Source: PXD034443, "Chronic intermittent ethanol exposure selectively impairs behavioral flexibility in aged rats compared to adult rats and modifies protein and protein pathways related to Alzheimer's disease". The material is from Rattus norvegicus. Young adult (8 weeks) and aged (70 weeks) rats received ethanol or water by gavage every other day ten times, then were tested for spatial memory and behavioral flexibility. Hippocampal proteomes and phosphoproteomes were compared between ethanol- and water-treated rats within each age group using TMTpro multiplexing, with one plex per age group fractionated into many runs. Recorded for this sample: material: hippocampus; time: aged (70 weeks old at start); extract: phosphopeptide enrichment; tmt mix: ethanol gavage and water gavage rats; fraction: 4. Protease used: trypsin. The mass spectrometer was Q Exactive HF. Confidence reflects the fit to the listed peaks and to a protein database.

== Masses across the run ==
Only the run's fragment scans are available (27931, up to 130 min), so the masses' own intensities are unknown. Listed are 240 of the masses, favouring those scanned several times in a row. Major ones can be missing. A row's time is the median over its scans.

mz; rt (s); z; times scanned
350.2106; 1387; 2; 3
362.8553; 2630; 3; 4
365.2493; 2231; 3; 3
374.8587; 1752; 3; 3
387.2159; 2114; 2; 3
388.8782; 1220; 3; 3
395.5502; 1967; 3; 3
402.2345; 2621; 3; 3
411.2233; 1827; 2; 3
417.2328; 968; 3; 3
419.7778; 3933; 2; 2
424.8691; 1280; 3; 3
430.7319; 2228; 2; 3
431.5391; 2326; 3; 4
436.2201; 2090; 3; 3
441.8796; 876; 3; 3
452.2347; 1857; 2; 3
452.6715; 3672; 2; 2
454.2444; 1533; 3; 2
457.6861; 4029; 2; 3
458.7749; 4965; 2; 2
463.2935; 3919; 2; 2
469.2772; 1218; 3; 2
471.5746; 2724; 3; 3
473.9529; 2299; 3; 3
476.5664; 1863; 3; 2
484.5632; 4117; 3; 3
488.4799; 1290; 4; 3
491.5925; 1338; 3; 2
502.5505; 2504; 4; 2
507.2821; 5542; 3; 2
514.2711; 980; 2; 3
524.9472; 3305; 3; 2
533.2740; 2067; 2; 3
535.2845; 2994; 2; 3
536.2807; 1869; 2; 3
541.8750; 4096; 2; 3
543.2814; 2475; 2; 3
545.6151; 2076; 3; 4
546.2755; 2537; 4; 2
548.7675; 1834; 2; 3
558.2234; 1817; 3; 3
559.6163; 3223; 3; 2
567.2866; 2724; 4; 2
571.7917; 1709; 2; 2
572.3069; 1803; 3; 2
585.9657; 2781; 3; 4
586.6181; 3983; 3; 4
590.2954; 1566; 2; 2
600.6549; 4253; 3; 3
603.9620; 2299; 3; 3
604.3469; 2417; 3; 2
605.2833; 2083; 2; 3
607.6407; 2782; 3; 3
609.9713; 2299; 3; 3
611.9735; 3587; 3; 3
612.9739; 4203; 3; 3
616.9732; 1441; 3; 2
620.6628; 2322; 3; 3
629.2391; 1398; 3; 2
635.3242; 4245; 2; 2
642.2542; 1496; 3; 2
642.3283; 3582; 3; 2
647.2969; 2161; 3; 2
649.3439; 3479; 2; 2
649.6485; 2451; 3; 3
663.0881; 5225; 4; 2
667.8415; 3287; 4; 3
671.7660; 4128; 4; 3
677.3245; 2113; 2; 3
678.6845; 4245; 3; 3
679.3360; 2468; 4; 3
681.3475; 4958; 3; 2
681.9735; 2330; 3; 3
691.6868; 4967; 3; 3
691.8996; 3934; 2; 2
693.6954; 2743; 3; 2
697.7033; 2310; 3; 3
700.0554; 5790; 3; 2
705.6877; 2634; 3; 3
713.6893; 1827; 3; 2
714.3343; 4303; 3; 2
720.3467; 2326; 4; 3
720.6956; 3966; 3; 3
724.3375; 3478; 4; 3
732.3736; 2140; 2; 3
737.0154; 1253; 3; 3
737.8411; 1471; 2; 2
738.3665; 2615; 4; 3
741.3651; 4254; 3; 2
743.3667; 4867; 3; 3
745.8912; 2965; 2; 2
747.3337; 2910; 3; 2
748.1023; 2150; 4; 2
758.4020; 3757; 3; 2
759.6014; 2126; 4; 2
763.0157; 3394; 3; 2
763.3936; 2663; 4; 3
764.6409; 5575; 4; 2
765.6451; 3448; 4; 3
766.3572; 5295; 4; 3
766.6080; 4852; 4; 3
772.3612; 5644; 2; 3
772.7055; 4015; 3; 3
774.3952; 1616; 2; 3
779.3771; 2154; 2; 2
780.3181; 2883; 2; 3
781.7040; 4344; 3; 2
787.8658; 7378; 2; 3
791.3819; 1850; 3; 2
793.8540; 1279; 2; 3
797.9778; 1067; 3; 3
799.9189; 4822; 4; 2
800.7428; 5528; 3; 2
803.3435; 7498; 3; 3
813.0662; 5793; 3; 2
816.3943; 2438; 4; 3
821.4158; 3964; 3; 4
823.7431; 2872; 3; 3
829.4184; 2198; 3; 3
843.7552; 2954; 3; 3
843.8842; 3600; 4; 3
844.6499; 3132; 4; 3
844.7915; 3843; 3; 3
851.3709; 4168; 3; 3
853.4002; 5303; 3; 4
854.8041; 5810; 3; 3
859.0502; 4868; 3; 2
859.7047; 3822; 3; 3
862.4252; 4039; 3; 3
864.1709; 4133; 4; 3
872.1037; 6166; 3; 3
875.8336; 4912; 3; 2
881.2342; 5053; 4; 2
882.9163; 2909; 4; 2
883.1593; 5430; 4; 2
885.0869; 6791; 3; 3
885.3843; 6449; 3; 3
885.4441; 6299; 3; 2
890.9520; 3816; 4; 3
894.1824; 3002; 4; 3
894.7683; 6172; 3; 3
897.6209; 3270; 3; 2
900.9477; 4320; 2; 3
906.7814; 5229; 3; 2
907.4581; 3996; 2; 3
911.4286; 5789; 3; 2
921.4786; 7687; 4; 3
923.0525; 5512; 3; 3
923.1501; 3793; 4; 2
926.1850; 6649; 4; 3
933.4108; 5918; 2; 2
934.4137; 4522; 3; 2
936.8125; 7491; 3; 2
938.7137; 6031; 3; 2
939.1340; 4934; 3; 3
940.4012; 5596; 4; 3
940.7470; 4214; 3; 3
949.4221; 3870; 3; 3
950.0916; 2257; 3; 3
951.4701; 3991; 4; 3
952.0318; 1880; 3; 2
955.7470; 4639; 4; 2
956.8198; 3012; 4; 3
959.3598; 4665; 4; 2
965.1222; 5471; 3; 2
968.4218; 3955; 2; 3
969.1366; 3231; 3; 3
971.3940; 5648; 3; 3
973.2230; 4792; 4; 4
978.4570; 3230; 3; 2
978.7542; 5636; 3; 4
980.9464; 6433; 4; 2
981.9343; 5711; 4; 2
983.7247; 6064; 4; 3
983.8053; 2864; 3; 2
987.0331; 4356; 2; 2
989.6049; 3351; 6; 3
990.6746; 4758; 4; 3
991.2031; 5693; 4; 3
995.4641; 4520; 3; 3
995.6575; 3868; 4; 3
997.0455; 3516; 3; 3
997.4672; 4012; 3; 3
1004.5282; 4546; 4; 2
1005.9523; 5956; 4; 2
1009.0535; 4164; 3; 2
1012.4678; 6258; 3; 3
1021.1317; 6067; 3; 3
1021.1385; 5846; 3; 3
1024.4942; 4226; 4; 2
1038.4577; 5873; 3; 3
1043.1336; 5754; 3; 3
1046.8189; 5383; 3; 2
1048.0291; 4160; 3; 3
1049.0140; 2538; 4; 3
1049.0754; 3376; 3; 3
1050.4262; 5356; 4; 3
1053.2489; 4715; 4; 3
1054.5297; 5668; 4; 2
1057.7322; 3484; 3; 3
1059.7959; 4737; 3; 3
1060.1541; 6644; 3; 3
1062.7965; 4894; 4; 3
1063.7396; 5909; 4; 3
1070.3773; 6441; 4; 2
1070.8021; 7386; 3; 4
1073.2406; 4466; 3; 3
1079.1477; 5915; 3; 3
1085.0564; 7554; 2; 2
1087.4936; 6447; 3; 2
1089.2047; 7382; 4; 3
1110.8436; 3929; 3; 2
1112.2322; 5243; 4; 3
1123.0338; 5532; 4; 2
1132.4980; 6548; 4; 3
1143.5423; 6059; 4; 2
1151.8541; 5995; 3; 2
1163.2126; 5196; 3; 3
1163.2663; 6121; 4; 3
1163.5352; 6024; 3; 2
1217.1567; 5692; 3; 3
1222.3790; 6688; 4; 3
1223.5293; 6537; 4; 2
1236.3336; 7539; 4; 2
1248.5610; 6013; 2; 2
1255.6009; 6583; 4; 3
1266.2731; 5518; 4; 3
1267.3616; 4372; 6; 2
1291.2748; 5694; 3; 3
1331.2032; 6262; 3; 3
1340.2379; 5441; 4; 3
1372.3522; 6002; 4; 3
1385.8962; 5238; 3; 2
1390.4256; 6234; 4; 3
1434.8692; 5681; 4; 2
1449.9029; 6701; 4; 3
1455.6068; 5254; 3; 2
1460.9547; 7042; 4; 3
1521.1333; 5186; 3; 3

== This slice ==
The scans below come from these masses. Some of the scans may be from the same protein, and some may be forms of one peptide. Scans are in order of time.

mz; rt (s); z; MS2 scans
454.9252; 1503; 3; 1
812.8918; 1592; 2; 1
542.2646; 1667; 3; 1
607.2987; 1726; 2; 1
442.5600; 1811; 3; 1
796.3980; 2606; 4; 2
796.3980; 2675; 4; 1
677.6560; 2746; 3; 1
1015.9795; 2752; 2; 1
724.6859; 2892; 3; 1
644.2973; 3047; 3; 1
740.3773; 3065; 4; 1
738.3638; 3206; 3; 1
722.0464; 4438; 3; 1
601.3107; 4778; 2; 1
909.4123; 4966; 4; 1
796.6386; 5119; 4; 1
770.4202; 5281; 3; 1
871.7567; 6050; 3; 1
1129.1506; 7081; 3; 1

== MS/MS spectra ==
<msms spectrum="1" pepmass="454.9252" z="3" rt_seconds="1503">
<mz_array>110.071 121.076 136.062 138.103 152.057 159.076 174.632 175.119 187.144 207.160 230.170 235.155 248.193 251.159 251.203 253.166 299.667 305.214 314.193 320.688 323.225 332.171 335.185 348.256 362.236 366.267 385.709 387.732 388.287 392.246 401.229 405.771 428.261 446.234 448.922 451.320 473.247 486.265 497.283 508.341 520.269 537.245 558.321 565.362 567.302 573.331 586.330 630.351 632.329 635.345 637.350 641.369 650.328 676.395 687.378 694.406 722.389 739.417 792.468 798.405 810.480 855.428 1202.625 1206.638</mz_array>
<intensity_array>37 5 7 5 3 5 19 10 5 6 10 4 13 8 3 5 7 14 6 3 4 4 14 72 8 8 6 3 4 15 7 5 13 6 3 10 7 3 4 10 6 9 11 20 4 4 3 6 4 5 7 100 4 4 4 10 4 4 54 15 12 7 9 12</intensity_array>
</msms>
Fragment matches: [(451.320, "y1"), (508.341, "y2"), (565.362, "y3"), (694.406, "y4"), (486.265, "y7++"), (392.246, "b1"), (299.667, "b3++"), (335.185, "b4++"), (798.405, "b5"), (855.428, "b6"), (676.395, "y4-H2O"), (448.922, "prec-H2O+++"), (110.071, "imm. H"), (305.214, "whole tag")]
Hits:
1. (tmtpro)-SHS(-h2o)AEGGK(tmtpro), probability 85%

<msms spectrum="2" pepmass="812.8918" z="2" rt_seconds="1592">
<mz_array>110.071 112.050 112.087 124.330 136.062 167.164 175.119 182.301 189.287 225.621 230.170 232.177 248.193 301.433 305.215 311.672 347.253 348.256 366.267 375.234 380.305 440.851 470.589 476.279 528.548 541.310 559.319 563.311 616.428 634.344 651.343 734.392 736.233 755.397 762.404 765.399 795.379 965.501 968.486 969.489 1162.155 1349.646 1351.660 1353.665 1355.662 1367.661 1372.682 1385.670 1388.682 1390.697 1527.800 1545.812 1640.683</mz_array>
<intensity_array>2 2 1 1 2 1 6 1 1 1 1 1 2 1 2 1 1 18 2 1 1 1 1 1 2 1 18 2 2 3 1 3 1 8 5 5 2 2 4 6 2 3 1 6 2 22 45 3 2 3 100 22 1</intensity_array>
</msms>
Fragment matches: [(175.119, "y1"), (375.234, "y3"), (559.319, "y5"), (476.279, "b2"), (563.311, "b3"), (634.344, "b4"), (762.404, "b5"), (541.310, "y5-H2O"), (765.399, "y7-H3PO4"), (968.486, "b7-H3PO4"), (110.071, "imm. H"), (112.087, "imm. R-NH3"), (305.215, "whole tag")]
Hits:
1. (tmtpro)-GNSAQHS(ph)PSSLR, probability 90%

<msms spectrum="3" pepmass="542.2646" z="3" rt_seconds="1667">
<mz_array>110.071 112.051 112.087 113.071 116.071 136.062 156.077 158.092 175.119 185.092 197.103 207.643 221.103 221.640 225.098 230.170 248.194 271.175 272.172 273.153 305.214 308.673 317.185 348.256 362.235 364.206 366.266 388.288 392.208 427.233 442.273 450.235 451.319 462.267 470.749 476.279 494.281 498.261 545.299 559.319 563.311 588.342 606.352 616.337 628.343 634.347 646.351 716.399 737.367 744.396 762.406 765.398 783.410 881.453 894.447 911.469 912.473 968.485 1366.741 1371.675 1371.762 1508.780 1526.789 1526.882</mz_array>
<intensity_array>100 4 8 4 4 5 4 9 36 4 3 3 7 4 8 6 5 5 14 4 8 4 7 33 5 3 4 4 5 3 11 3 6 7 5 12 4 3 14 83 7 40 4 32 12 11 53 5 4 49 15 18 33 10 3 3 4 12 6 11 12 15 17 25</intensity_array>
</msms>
Same neutral mass as scan 2, in a different charge state. A modification may sit on another residue here, which would move the fragments between the two sites. Recurring here: scan 2's b2, y1 and y5.
Fragment matches: [(175.119, "y1"), (462.267, "y4"), (559.319, "y5"), (646.351, "y6"), (783.410, "y7"), (392.208, "y7++"), (911.469, "y8"), (362.235, "b1"), (476.279, "b2"), (158.092, "y1-NH3"), (271.175, "y2-NH3"), (628.343, "y6-H2O"), (765.398, "y7-H2O"), (894.447, "y8-NH3"), (545.299, "b3-H3PO4"), (616.337, "b4-H3PO4"), (744.396, "b5-H3PO4"), (881.453, "b6-H3PO4"), (968.485, "b7-H3PO4"), (185.092, "SP internal"), (197.103, "HS-CO internal"), (225.098, "HS internal"), (110.071, "imm. H"), (112.087, "imm. R-NH3"), (305.214, "whole tag")]
Hits:
1. (tmtpro)-GNS(ph)AQHSPSSLR, probability 99%

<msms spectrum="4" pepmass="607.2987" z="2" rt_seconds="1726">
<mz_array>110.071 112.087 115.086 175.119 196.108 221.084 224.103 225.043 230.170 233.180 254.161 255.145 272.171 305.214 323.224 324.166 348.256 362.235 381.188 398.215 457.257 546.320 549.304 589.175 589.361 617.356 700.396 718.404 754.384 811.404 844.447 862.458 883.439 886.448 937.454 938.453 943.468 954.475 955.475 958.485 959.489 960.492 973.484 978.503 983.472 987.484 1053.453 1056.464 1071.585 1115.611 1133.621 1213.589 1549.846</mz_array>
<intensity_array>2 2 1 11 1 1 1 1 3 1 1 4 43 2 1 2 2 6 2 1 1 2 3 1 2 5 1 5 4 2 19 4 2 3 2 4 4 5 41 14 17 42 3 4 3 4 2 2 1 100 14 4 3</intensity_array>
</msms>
Fragment matches: [(175.119, "y1"), (272.171, "y2"), (362.235, "b1"), (546.320, "b3"), (617.356, "b4"), (718.404, "b5"), (254.161, "y2-H2O"), (255.145, "y2-NH3"), (398.215, "y4-H3PO4"), (754.384, "y8-H3PO4"), (700.396, "b5-H2O"), (844.447, "b7-H3PO4"), (589.361, "a4"), (1213.589, "prec"), (112.087, "imm. R-NH3"), (305.214, "whole tag")]
Hits:
1. (tmtpro)-GPSATGS(ph)PR, probability 99%

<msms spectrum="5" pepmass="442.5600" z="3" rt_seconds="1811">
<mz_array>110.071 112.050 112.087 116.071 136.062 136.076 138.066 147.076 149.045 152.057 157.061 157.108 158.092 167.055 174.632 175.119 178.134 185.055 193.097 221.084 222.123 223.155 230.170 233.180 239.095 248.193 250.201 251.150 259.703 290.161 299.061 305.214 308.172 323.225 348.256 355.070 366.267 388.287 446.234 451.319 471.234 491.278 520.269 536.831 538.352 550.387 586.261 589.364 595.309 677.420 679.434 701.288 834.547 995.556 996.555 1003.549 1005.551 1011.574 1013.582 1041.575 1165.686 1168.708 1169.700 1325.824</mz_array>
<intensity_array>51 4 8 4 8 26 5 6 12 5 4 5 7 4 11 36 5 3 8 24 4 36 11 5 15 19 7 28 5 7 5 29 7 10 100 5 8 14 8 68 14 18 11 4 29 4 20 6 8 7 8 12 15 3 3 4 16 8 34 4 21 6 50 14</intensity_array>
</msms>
Fragment matches: [(451.319, "y1"), (538.352, "y2"), (251.150, "b2"), (308.172, "b3"), (471.234, "b4"), (586.261, "b5"), (701.288, "b6"), (290.161, "b3-H2O"), (223.155, "a2"), (110.071, "imm. H"), (136.076, "imm. Y"), (305.214, "whole tag")]
Hits:
1. HIGYDDSSK(tmtpro), probability 99%

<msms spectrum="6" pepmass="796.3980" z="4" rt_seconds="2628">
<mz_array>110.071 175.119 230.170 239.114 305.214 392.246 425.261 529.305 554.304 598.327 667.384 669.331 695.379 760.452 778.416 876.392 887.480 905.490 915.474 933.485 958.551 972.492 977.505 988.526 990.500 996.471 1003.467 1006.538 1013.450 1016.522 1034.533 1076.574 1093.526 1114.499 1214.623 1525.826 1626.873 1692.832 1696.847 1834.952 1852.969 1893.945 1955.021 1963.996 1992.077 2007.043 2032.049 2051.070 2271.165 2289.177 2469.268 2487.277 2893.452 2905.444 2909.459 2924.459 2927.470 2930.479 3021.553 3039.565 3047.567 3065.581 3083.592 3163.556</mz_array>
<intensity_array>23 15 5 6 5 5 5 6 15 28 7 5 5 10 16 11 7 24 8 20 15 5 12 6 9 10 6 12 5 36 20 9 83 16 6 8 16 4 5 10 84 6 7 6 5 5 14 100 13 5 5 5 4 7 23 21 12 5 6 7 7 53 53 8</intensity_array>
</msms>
Fragment matches: [(175.119, "y1"), (425.261, "y3"), (554.304, "y4"), (669.331, "y5"), (996.471, "y8"), (1093.526, "y9"), (1525.826, "y10"), (1626.873, "y11"), (1852.969, "y13"), (977.505, "y14++"), (2051.070, "y15"), (2289.177, "y17"), (2487.277, "y19"), (392.246, "b1"), (529.305, "b2"), (1834.952, "y13-H2O"), (2271.165, "y17-H2O"), (2469.268, "y19-H2O"), (598.327, "b3-H3PO4"), (695.379, "b4-H3PO4"), (876.392, "b5-H2O"), (933.485, "b6-H3PO4"), (1013.450, "b6-H2O"), (1034.533, "b7-H3PO4"), (1114.499, "b7-H2O"), (1992.077, "b13-H3PO4"), (239.114, "TH internal"), (760.452, "PETK(tmtpro) internal"), (958.551, "PTPETK(tmtpro) internal"), (110.071, "imm. H"), (305.214, "whole tag")]
Hits:
1. (tmtpro)-SHS(ph)PTHTPTPETK(tmtpro)PPTEDELHR, probability 99%

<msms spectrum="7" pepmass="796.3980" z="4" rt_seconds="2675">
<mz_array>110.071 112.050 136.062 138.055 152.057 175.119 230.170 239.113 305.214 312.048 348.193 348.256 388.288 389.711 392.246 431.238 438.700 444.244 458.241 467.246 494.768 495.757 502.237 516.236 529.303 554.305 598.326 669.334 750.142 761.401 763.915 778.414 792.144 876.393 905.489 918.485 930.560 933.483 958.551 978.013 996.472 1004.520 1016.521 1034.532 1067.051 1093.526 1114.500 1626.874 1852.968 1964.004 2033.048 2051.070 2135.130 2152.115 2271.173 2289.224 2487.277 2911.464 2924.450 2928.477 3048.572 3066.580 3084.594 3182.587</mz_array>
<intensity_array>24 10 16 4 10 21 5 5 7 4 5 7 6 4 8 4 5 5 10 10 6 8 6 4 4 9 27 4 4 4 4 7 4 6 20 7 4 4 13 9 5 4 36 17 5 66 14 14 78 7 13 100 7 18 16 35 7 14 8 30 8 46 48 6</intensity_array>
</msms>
The same precursor as scan 6. Shared peaks include scan 6's y4, y5, y8, y9, y11, y13, y15 and y19.
Fragment matches: [(175.119, "y1"), (554.305, "y4"), (669.334, "y5"), (996.472, "y8"), (1093.526, "y9"), (1626.874, "y11"), (1852.968, "y13"), (2051.070, "y15"), (2152.115, "y16"), (2487.277, "y19"), (392.246, "b1"), (529.303, "b2"), (516.236, "b6++"), (2033.048, "y15-H2O"), (2271.173, "y17-H2O"), (598.326, "b3-H3PO4"), (348.193, "b4-H3PO4++"), (876.393, "b5-H2O"), (438.700, "b5-H2O++"), (933.483, "b6-H3PO4"), (467.246, "b6-H3PO4++"), (1034.532, "b7-H3PO4"), (1114.500, "b7-H2O"), (792.144, "prec-NH3++++"), (3182.587, "prec"), (239.113, "TH internal"), (958.551, "PTPETK(tmtpro) internal"), (110.071, "imm. H"), (305.214, "whole tag")]
Hits:
1. (tmtpro)-SHS(ph)PTHTPTPETK(tmtpro)PPTEDELHR, probability 99%

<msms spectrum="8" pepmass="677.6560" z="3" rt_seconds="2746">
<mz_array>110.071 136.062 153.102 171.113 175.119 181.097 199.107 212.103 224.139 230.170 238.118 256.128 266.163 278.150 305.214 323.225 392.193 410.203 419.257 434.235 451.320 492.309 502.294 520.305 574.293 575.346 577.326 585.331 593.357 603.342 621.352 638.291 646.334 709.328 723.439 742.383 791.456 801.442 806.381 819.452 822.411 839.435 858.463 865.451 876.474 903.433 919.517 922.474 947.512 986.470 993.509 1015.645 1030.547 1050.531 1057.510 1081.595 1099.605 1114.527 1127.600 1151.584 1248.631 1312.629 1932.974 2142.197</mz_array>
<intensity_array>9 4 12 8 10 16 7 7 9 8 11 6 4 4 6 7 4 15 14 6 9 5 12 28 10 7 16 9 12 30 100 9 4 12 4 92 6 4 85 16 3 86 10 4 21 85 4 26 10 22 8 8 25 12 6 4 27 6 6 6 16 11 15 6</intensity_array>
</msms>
Fragment matches: [(175.119, "y1"), (434.235, "y4"), (638.291, "y6"), (709.328, "y7"), (806.381, "y8"), (903.433, "y9"), (419.257, "b1"), (520.305, "b2"), (621.352, "b3"), (819.452, "b5"), (876.474, "b6"), (947.512, "b7"), (574.293, "y6-CH4SO"), (742.383, "y8-CH4SO"), (839.435, "y9-CH4SO"), (986.470, "y10-H3PO4"), (1057.510, "y11-H3PO4"), (1114.527, "y12-H3PO4"), (1312.629, "y14-H3PO4"), (502.294, "b2-H2O"), (603.342, "b3-H2O"), (801.442, "b5-H2O"), (858.463, "b6-H2O"), (1030.547, "b8-H3PO4"), (1127.600, "b9-H3PO4"), (492.309, "a2"), (593.357, "a3"), (791.456, "a5"), (919.517, "a7"), (171.113, "TP-CO internal"), (181.097, "TP-H2O internal"), (199.107, "TP internal"), (238.118, "PTG-H2O internal"), (256.128, "PTG internal"), (305.214, "whole tag")]
Hits:
1. (tmtpro)-NTTPTGAT(ph)PPAGM(ox)ASTR, probability 99%

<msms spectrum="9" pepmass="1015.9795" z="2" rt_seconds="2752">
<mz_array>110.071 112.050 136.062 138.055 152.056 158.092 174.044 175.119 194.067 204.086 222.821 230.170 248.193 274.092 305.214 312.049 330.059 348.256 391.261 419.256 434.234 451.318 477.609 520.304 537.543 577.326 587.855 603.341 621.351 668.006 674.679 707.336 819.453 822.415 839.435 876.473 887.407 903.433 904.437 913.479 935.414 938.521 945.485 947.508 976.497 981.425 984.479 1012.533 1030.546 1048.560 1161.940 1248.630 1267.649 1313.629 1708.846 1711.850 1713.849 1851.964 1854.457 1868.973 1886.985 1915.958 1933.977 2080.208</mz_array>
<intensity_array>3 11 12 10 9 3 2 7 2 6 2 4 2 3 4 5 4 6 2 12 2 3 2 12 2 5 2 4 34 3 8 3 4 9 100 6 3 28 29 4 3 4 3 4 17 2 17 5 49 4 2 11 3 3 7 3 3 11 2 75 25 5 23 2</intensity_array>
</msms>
The same neutral mass as scan 8, at another charge and at about the same time. Shared peaks include that scan's b2, b3, b5, b6, b7, y1, y4 and y9.
Fragment matches: [(175.119, "y1"), (434.234, "y4"), (903.433, "y9"), (419.256, "b1"), (520.304, "b2"), (621.351, "b3"), (819.453, "b5"), (876.473, "b6"), (947.508, "b7"), (158.092, "y1-NH3"), (839.435, "y9-CH4SO"), (707.336, "y15-H3PO4++"), (603.341, "b3-H2O"), (1030.546, "b8-H3PO4"), (391.261, "a1"), (305.214, "whole tag"), (904.437, "y9 isotope")]
Hits:
1. (tmtpro)-NTTPTGAT(ph)PPAGM(ox)ASTR, probability 99%

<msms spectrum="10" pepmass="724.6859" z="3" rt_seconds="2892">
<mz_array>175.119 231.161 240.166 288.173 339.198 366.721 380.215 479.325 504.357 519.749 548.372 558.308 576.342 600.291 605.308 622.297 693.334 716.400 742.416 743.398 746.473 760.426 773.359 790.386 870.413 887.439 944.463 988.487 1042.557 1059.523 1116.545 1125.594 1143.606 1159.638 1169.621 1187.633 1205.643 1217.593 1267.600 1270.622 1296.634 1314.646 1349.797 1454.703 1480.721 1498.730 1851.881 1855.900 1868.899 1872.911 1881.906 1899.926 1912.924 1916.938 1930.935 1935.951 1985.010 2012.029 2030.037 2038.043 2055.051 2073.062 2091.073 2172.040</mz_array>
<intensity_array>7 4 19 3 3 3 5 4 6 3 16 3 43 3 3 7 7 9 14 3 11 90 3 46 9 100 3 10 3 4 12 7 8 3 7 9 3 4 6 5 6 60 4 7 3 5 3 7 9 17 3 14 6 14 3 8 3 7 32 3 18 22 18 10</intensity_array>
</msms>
Fragment matches: [(175.119, "y1"), (622.297, "y6"), (693.334, "y7"), (790.386, "y8"), (887.439, "y9"), (988.487, "y10"), (1059.523, "y11"), (1116.545, "y12"), (1217.593, "y13"), (1314.646, "y14"), (231.161, "b1++"), (576.342, "b2"), (773.359, "y8-NH3"), (870.413, "y9-NH3"), (600.291, "y13-H2O++"), (1296.634, "y14-H2O"), (1498.730, "y16-H3PO4"), (760.426, "b4-H3PO4"), (519.749, "b6-H2O++"), (1187.633, "b9-H3PO4"), (1267.600, "b9-H2O"), (2172.040, "prec")]
Hits:
1. (tmtpro)-RN(deam)T(ph)TPTGATPPAGMASTR, probability 90%

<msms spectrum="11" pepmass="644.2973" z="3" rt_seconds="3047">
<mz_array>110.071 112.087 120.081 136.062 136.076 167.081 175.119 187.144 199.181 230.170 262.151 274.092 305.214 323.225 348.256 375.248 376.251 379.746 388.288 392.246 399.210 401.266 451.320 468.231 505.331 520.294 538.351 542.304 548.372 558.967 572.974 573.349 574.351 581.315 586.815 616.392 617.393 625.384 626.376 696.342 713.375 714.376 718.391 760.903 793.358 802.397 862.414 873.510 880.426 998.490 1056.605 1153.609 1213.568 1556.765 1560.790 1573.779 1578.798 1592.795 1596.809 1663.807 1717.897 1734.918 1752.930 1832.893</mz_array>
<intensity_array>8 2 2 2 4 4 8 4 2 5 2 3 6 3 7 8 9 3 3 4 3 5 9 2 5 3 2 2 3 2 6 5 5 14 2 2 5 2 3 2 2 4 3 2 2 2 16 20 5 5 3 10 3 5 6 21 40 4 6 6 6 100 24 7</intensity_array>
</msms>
Fragment matches: [(175.119, "y1"), (262.151, "y2"), (399.210, "y3"), (392.246, "b1"), (505.331, "b2"), (379.746, "b4++"), (873.510, "b5"), (468.231, "y4-H3PO4"), (581.315, "y5-H3PO4"), (696.342, "y6-H3PO4"), (520.294, "b7-H3PO4++"), (110.071, "imm. H"), (112.087, "imm. R-NH3"), (305.214, "whole tag")]
Hits:
1. (tmtpro)-SIPRDPS(ph)DLS(ph)HSR, probability 99%

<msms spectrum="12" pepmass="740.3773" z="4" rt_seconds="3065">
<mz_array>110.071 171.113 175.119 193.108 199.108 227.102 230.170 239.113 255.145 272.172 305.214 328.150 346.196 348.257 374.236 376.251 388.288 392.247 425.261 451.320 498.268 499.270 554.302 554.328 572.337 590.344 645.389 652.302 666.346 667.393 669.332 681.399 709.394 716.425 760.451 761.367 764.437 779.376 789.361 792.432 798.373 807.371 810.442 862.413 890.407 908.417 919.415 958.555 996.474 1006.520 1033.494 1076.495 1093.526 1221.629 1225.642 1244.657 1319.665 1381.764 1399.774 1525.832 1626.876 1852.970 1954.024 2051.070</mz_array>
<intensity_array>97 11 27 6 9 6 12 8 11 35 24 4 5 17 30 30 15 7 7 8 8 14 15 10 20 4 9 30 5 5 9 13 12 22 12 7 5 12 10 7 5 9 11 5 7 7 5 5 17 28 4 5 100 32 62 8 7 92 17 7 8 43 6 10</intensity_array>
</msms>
Against scan 6, this peptide measures about 224.08 Da lighter. Shared peaks include scan 6's y4, y5, y8, y9, y10, y11, y13 and y15.
Fragment matches: [(175.119, "y1"), (425.261, "y3"), (554.302, "y4"), (669.332, "y5"), (798.373, "y6"), (996.474, "y8"), (1093.526, "y9"), (1525.832, "y10"), (1626.876, "y11"), (1852.970, "y13"), (1954.024, "y14"), (2051.070, "y15"), (807.371, "b4"), (908.417, "b5"), (1076.495, "y9-NH3"), (572.337, "b3-H3PO4"), (652.302, "b3-H2O"), (709.394, "b4-H3PO4"), (789.361, "b4-H2O"), (810.442, "b5-H3PO4"), (890.407, "b5-H2O"), (779.376, "a4"), (171.113, "PT-CO internal"), (199.108, "PT internal"), (227.102, "PE internal"), (239.113, "TH internal"), (328.150, "TPE internal"), (760.451, "PETK(tmtpro) internal"), (958.555, "PTPETK(tmtpro) internal"), (110.071, "imm. H"), (305.214, "whole tag")]
Hits:
1. (tmtpro)-S(ph)PTHTPTPETK(tmtpro)PPTEDELHR, probability 95%

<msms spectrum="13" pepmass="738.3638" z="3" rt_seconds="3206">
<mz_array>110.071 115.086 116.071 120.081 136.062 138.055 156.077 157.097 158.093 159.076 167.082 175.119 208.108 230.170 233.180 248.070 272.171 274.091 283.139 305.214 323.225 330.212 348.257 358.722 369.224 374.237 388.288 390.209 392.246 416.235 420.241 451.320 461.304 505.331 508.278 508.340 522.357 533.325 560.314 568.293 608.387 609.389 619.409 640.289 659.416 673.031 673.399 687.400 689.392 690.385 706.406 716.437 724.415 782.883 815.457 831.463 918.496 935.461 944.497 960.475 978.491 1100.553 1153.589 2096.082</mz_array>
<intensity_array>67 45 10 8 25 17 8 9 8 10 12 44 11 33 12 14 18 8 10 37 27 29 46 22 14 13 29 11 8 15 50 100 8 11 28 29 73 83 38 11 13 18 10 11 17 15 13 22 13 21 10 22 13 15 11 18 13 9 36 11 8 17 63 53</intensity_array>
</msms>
Fragment matches: [(451.320, "y1"), (522.357, "y2"), (659.416, "y3"), (330.212, "y3++"), (716.437, "y4"), (358.722, "y4++"), (831.463, "y5"), (416.235, "y5++"), (918.496, "y6"), (508.278, "y7++"), (420.241, "b1"), (533.325, "b2"), (687.400, "b4"), (815.457, "b5"), (944.497, "b6"), (1100.553, "b8-H3PO4"), (392.246, "a1"), (505.331, "a2"), (283.139, "PGQ internal"), (110.071, "imm. H"), (305.214, "whole tag")]
Hits:
1. (tmtpro)-DIPGQES(ph)SPSN(deam)GHAK(tmtpro), probability 90%

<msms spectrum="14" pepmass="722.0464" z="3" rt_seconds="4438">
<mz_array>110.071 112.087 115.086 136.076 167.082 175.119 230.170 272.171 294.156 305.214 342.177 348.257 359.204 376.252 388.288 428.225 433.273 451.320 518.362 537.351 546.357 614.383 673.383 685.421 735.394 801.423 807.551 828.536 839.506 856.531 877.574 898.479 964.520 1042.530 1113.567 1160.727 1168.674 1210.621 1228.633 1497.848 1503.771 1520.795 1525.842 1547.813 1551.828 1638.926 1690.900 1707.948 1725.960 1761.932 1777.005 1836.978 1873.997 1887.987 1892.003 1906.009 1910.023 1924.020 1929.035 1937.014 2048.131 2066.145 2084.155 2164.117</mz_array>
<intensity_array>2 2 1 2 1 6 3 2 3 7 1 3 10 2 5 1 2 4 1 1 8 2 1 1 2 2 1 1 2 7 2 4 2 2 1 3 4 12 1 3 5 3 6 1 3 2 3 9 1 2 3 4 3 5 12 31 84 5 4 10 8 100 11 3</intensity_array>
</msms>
Fragment matches: [(175.119, "y1"), (359.204, "y3"), (376.252, "b1"), (433.273, "b2"), (546.357, "b3"), (856.531, "b6"), (1168.674, "b10"), (1525.842, "b13"), (1638.926, "b14"), (342.177, "y3-NH3"), (428.225, "y4-H3PO4"), (801.423, "y7-H3PO4"), (898.479, "y8-H3PO4"), (1042.530, "y10-H3PO4"), (1113.567, "y11-H3PO4"), (1210.621, "y12-H3PO4"), (1520.795, "y15-H3PO4"), (1690.900, "y17-H3PO4"), (839.506, "b6-NH3"), (673.383, "b12-NH3++"), (1707.948, "b15-H3PO4"), (348.257, "a1"), (518.362, "a3"), (828.536, "a6"), (1497.848, "a13"), (2164.117, "prec"), (112.087, "imm. R-NH3"), (136.076, "imm. Y"), (305.214, "whole tag")]
Hits:
1. (tmtpro)-AGLPGRPASGPPYLS(ph)PSR, probability 99%

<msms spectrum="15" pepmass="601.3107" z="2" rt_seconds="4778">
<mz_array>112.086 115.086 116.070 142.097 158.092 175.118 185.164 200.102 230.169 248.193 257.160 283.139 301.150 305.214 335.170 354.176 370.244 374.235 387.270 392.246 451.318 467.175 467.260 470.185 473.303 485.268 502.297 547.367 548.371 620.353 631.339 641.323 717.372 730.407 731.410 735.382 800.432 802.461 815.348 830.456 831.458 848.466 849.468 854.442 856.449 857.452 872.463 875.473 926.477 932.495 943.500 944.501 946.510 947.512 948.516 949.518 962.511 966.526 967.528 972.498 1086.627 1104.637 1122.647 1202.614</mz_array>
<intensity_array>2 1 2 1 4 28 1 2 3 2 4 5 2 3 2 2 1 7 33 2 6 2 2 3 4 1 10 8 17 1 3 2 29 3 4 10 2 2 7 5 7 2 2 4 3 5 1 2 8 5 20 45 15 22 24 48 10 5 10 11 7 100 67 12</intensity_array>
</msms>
Fragment matches: [(175.118, "y1"), (387.270, "y3"), (502.297, "y4"), (631.339, "y5"), (730.407, "y6"), (815.348, "b4"), (158.092, "y1-NH3"), (257.160, "y2-NH3"), (370.244, "y3-NH3"), (485.268, "y4-NH3"), (473.303, "b2-H3PO4"), (717.372, "b4-H3PO4"), (830.456, "b5-H3PO4"), (112.086, "imm. R-NH3"), (305.214, "whole tag")]
Hits:
1. (tmtpro)-S(ph)VEDLVR, probability 99%

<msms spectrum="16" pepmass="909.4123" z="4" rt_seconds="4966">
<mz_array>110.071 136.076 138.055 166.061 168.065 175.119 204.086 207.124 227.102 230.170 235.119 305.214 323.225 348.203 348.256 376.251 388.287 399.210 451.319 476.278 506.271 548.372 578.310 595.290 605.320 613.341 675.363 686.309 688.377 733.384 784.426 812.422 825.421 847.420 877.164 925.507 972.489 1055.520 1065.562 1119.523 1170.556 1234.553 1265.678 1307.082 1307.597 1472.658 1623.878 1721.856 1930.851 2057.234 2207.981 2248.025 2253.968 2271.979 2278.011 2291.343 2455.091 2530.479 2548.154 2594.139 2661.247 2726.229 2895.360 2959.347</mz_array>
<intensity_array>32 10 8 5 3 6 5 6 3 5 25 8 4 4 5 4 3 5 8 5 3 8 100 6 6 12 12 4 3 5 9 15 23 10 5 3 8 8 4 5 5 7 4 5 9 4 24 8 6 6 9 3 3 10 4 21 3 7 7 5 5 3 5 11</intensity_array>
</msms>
Fragment matches: [(175.119, "y1"), (399.210, "y3"), (613.341, "y5"), (825.421, "y7"), (972.489, "y8"), (1119.523, "y9"), (1234.553, "y10"), (686.309, "y11++"), (1472.658, "y12"), (1930.851, "y16"), (2271.979, "y19"), (376.251, "b1"), (578.310, "b3"), (675.363, "b4"), (812.422, "b5"), (925.507, "b6"), (1055.520, "y9-CH4SO"), (1170.556, "y10-CH4SO"), (2207.981, "y19-CH4SO"), (2253.968, "y19-H2O"), (2959.347, "y26-H3PO4"), (1065.562, "b8-H2O"), (1265.678, "b10-H3PO4"), (847.420, "b14-H3PO4++"), (348.256, "a1"), (784.426, "a5"), (207.124, "PH-CO internal"), (227.102, "PE internal"), (235.119, "PH internal"), (348.203, "PHL internal"), (506.271, "PHLGT internal"), (110.071, "imm. H"), (305.214, "whole tag")]
Hits:
1. (tmtpro)-ASDPHLGTLS(ph)PEDSELETHDM(ox)FPDTIHSR, probability 90%
2. (tmtpro)-ASDPHLGT(ph)LSPEDSELETHDM(ox)FPDTIHSR, probability 10%

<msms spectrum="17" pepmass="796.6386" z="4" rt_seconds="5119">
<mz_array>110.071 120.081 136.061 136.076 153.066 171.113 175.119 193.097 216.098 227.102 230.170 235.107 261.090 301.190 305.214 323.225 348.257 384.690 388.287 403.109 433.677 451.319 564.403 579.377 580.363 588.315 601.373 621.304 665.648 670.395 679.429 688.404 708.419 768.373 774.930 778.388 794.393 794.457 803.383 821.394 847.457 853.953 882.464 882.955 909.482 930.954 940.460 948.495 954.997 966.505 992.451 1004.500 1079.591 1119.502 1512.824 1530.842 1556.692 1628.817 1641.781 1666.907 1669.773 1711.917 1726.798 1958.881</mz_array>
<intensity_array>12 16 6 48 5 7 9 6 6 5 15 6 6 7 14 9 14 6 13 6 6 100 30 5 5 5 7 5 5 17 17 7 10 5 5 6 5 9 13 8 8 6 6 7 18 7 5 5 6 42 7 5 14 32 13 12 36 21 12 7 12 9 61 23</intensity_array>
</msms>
Fragment matches: [(451.319, "y1"), (564.403, "y2"), (679.429, "y3"), (794.457, "y4"), (909.482, "y5"), (966.505, "y6"), (1079.591, "y7"), (433.677, "b4++"), (1119.502, "b6"), (1556.692, "b11"), (1669.773, "b12"), (1726.798, "b13"), (948.495, "y6-H2O"), (601.373, "b3-H3PO4"), (301.190, "b3-H3PO4++"), (768.373, "b4-H3PO4"), (384.690, "b4-H3PO4++"), (1628.817, "b13-H3PO4"), (1958.881, "b15-H2O"), (1641.781, "a12"), (171.113, "GL internal"), (216.098, "SQ internal"), (227.102, "PE internal"), (403.109, "GDDD internal"), (136.076, "imm. Y"), (305.214, "whole tag")]
Hits:
1. (tmtpro)-RGT(ph)S(ph)PRPPEGGLGYSQLGDDDLK(tmtpro), probability 98%

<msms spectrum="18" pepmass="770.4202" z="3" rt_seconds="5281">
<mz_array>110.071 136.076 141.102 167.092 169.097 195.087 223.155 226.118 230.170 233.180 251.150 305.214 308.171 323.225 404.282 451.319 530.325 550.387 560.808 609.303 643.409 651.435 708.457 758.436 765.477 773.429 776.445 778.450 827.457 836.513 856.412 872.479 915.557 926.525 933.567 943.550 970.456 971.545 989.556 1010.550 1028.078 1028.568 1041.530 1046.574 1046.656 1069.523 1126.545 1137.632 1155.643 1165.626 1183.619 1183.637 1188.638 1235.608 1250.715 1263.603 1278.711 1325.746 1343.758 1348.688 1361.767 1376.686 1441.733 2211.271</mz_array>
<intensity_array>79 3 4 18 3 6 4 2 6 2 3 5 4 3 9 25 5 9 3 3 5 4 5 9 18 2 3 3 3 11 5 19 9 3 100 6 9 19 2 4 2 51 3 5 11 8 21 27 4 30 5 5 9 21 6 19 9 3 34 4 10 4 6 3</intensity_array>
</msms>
Fragment matches: [(451.319, "y1"), (550.387, "y2"), (651.435, "y3"), (708.457, "y4"), (765.477, "y5"), (836.513, "y6"), (933.567, "y7"), (1046.656, "y8"), (404.282, "b1"), (856.412, "b5"), (970.456, "b6"), (1069.523, "b7"), (1126.545, "b8"), (1263.603, "b9"), (1376.686, "b10"), (915.557, "y7-H2O"), (530.325, "b3-H3PO4"), (643.409, "b4-H3PO4"), (758.436, "b5-H3PO4"), (872.479, "b6-H3PO4"), (971.545, "b7-H3PO4"), (1028.568, "b8-H3PO4"), (1165.626, "b9-H3PO4"), (1278.711, "b10-H3PO4"), (1041.530, "a7"), (1235.608, "a9"), (1348.688, "a10"), (141.102, "PA-CO internal"), (167.092, "GH-CO internal"), (169.097, "PA internal"), (195.087, "GH internal"), (223.155, "HL-CO internal"), (226.118, "PAG internal"), (251.150, "HL internal"), (308.171, "GHL internal"), (110.071, "imm. H"), (305.214, "whole tag")]
Hits:
1. (tmtpro)-VGS(ph)LDNVGHLPAGGTVK(tmtpro), probability 99%

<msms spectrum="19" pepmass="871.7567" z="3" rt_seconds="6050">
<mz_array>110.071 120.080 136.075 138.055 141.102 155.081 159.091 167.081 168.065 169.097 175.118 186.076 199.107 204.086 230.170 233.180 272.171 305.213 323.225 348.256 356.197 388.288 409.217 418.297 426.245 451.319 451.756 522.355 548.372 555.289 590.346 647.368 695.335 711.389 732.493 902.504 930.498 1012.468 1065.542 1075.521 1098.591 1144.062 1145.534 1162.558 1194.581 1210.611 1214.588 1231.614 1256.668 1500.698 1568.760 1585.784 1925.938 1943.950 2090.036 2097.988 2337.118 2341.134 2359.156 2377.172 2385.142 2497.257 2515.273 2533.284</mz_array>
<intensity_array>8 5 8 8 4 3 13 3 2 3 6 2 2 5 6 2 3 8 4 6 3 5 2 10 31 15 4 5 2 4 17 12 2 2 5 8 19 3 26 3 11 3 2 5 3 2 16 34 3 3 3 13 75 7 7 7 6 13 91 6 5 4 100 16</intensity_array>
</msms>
Fragment matches: [(175.118, "y1"), (272.171, "y2"), (426.245, "y4"), (555.289, "y5"), (711.389, "y6"), (356.197, "y6++"), (1065.542, "y9"), (1012.468, "y17++"), (418.297, "b1"), (590.346, "b3"), (647.368, "b4"), (930.498, "b6"), (1098.591, "b8"), (409.217, "y4-NH3"), (1231.614, "y11-H3PO4"), (1585.784, "y14-H3PO4"), (1925.938, "y17-H3PO4"), (2097.988, "y19-H3PO4"), (2090.036, "b16-H3PO4"), (902.504, "a6"), (141.102, "PA-CO internal"), (155.081, "GP internal"), (169.097, "PA internal"), (159.091, "imm. W"), (305.213, "whole tag")]
Hits:
1. (tmtpro)-LGDGPWPAWPS(ph)PQEREPGPR, probability 99%

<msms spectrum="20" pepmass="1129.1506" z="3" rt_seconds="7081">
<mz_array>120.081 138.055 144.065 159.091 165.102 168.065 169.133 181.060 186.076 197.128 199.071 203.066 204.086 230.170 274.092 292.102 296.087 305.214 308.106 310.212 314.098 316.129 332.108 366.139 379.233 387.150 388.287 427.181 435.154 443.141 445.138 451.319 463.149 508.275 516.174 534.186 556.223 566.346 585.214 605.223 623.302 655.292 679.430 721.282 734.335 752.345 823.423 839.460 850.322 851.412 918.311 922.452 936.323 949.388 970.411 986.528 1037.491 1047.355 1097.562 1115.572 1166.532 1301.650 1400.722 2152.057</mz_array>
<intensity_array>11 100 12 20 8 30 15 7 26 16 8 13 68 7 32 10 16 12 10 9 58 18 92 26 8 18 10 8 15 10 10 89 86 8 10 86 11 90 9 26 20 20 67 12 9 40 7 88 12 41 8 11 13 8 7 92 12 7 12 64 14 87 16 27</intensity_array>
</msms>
Fragment matches: [(451.319, "y1"), (566.346, "y2"), (679.430, "y3"), (839.460, "y4"), (986.528, "y5"), (1115.572, "y6"), (1301.650, "y7"), (1400.722, "y8"), (332.108, "b3"), (463.149, "b4"), (534.186, "b5"), (605.223, "b6"), (936.323, "b9"), (1097.562, "y6-H2O"), (2152.057, "y15-H3PO4"), (199.071, "b2-H2O"), (314.098, "b3-H2O"), (445.138, "b4-H2O"), (516.174, "b5-H2O"), (918.311, "b9-H2O"), (1047.355, "b10-H2O"), (435.154, "a4"), (169.133, "PV-CO internal"), (197.128, "PV internal"), (203.066, "SD internal"), (308.106, "FC(cam) internal"), (310.212, "PVL internal"), (316.129, "WE internal"), (721.282, "PVLS(ph)ED internal"), (120.081, "imm. F"), (159.091, "imm. W"), (305.214, "whole tag")]
Hits:
1. (ac)-SSDMAADDTEAPVLS(ph)EDEVWEFC(cam)LDK(tmtpro), probability 95%

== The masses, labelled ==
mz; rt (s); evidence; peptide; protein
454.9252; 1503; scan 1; (tmtpro)-SHS(-h2o)AEGGK(tmtpro); Cdk11b
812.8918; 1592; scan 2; (tmtpro)-GNSAQHS(ph)PSSLR; Eepd1
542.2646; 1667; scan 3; (tmtpro)-GNS(ph)AQHSPSSLR; Eepd1
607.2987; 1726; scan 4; (tmtpro)-GPSATGS(ph)PR; Lmtk3
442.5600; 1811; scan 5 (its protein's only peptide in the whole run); HIGYDDSSK(tmtpro); Mat2a (rests on one peptide)
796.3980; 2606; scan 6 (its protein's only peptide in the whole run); (tmtpro)-SHS(ph)PTHTPTPETK(tmtpro)PPTEDELHR; Rgs7 (rests on one peptide)
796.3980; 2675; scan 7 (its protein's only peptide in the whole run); (tmtpro)-SHS(ph)PTHTPTPETK(tmtpro)PPTEDELHR; Rgs7 (rests on one peptide)
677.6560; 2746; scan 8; (tmtpro)-NTTPTGAT(ph)PPAGM(ox)ASTR; Map4
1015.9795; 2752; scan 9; (tmtpro)-NTTPTGAT(ph)PPAGM(ox)ASTR; Map4
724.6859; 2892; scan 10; (tmtpro)-RN(deam)T(ph)TPTGATPPAGMASTR; Map4
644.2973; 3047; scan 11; (tmtpro)-SIPRDPS(ph)DLS(ph)HSR; Eepd1
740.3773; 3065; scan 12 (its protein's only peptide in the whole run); (tmtpro)-S(ph)PTHTPTPETK(tmtpro)PPTEDELHR; Rgs7 (rests on one peptide)
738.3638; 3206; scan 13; (tmtpro)-DIPGQES(ph)SPSN(deam)GHAK(tmtpro); Eepd1
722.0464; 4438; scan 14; (tmtpro)-AGLPGRPASGPPYLS(ph)PSR; Lmtk3
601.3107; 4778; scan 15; (tmtpro)-S(ph)VEDLVR; Eepd1
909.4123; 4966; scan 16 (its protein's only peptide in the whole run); (tmtpro)-ASDPHLGTLS(ph)PEDSELETHDM(ox)FPDTIHSR (site uncertain); Map4k2 (rests on one peptide)
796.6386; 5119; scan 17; (tmtpro)-RGT(ph)S(ph)PRPPEGGLGYSQLGDDDLK(tmtpro); Cdk11b
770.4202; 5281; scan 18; (tmtpro)-VGS(ph)LDNVGHLPAGGTVK(tmtpro); Map4
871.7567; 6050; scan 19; (tmtpro)-LGDGPWPAWPS(ph)PQEREPGPR; Lmtk3
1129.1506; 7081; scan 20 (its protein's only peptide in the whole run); (ac)-SSDMAADDTEAPVLS(ph)EDEVWEFC(cam)LDK(tmtpro); Nedd4 (rests on one peptide)

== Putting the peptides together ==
- Scans 1 and 17: 2 peptides of Cyclin-dependent kinase 11B (Cdk11b, D4A3G2). These scans cover residues 113-120 and 738-760 of its 784 residues.
- Scans 2, 3, 11, 13 and 15: 4 peptides of Endonuclease/exonuclease/phosphatase family domain-containing protein 1 (Eepd1, Q5XI74). These scans cover residues 10-22, 104-115, 173-179 and 366-380 of its 569 residues.
- Scans 4, 14 and 19: 3 peptides of Lemur tyrosine kinase 3 (Lmtk3, A0ABK0M1V4). These scans cover residues 43-60, 147-155 and 374-393 of its 888 residues.
- Scans 6, 7 and 12: 2 peptides of Regulator of G-protein signaling 7 (Rgs7, P49803). These scans cover residues 239-260 of its 477 residues.
- Scans 8, 9, 10 and 18: 3 peptides of Microtubule-associated protein 4 (Map4, Q5M7W5). These scans cover residues 845-862 and 976-992 of its 1057 residues.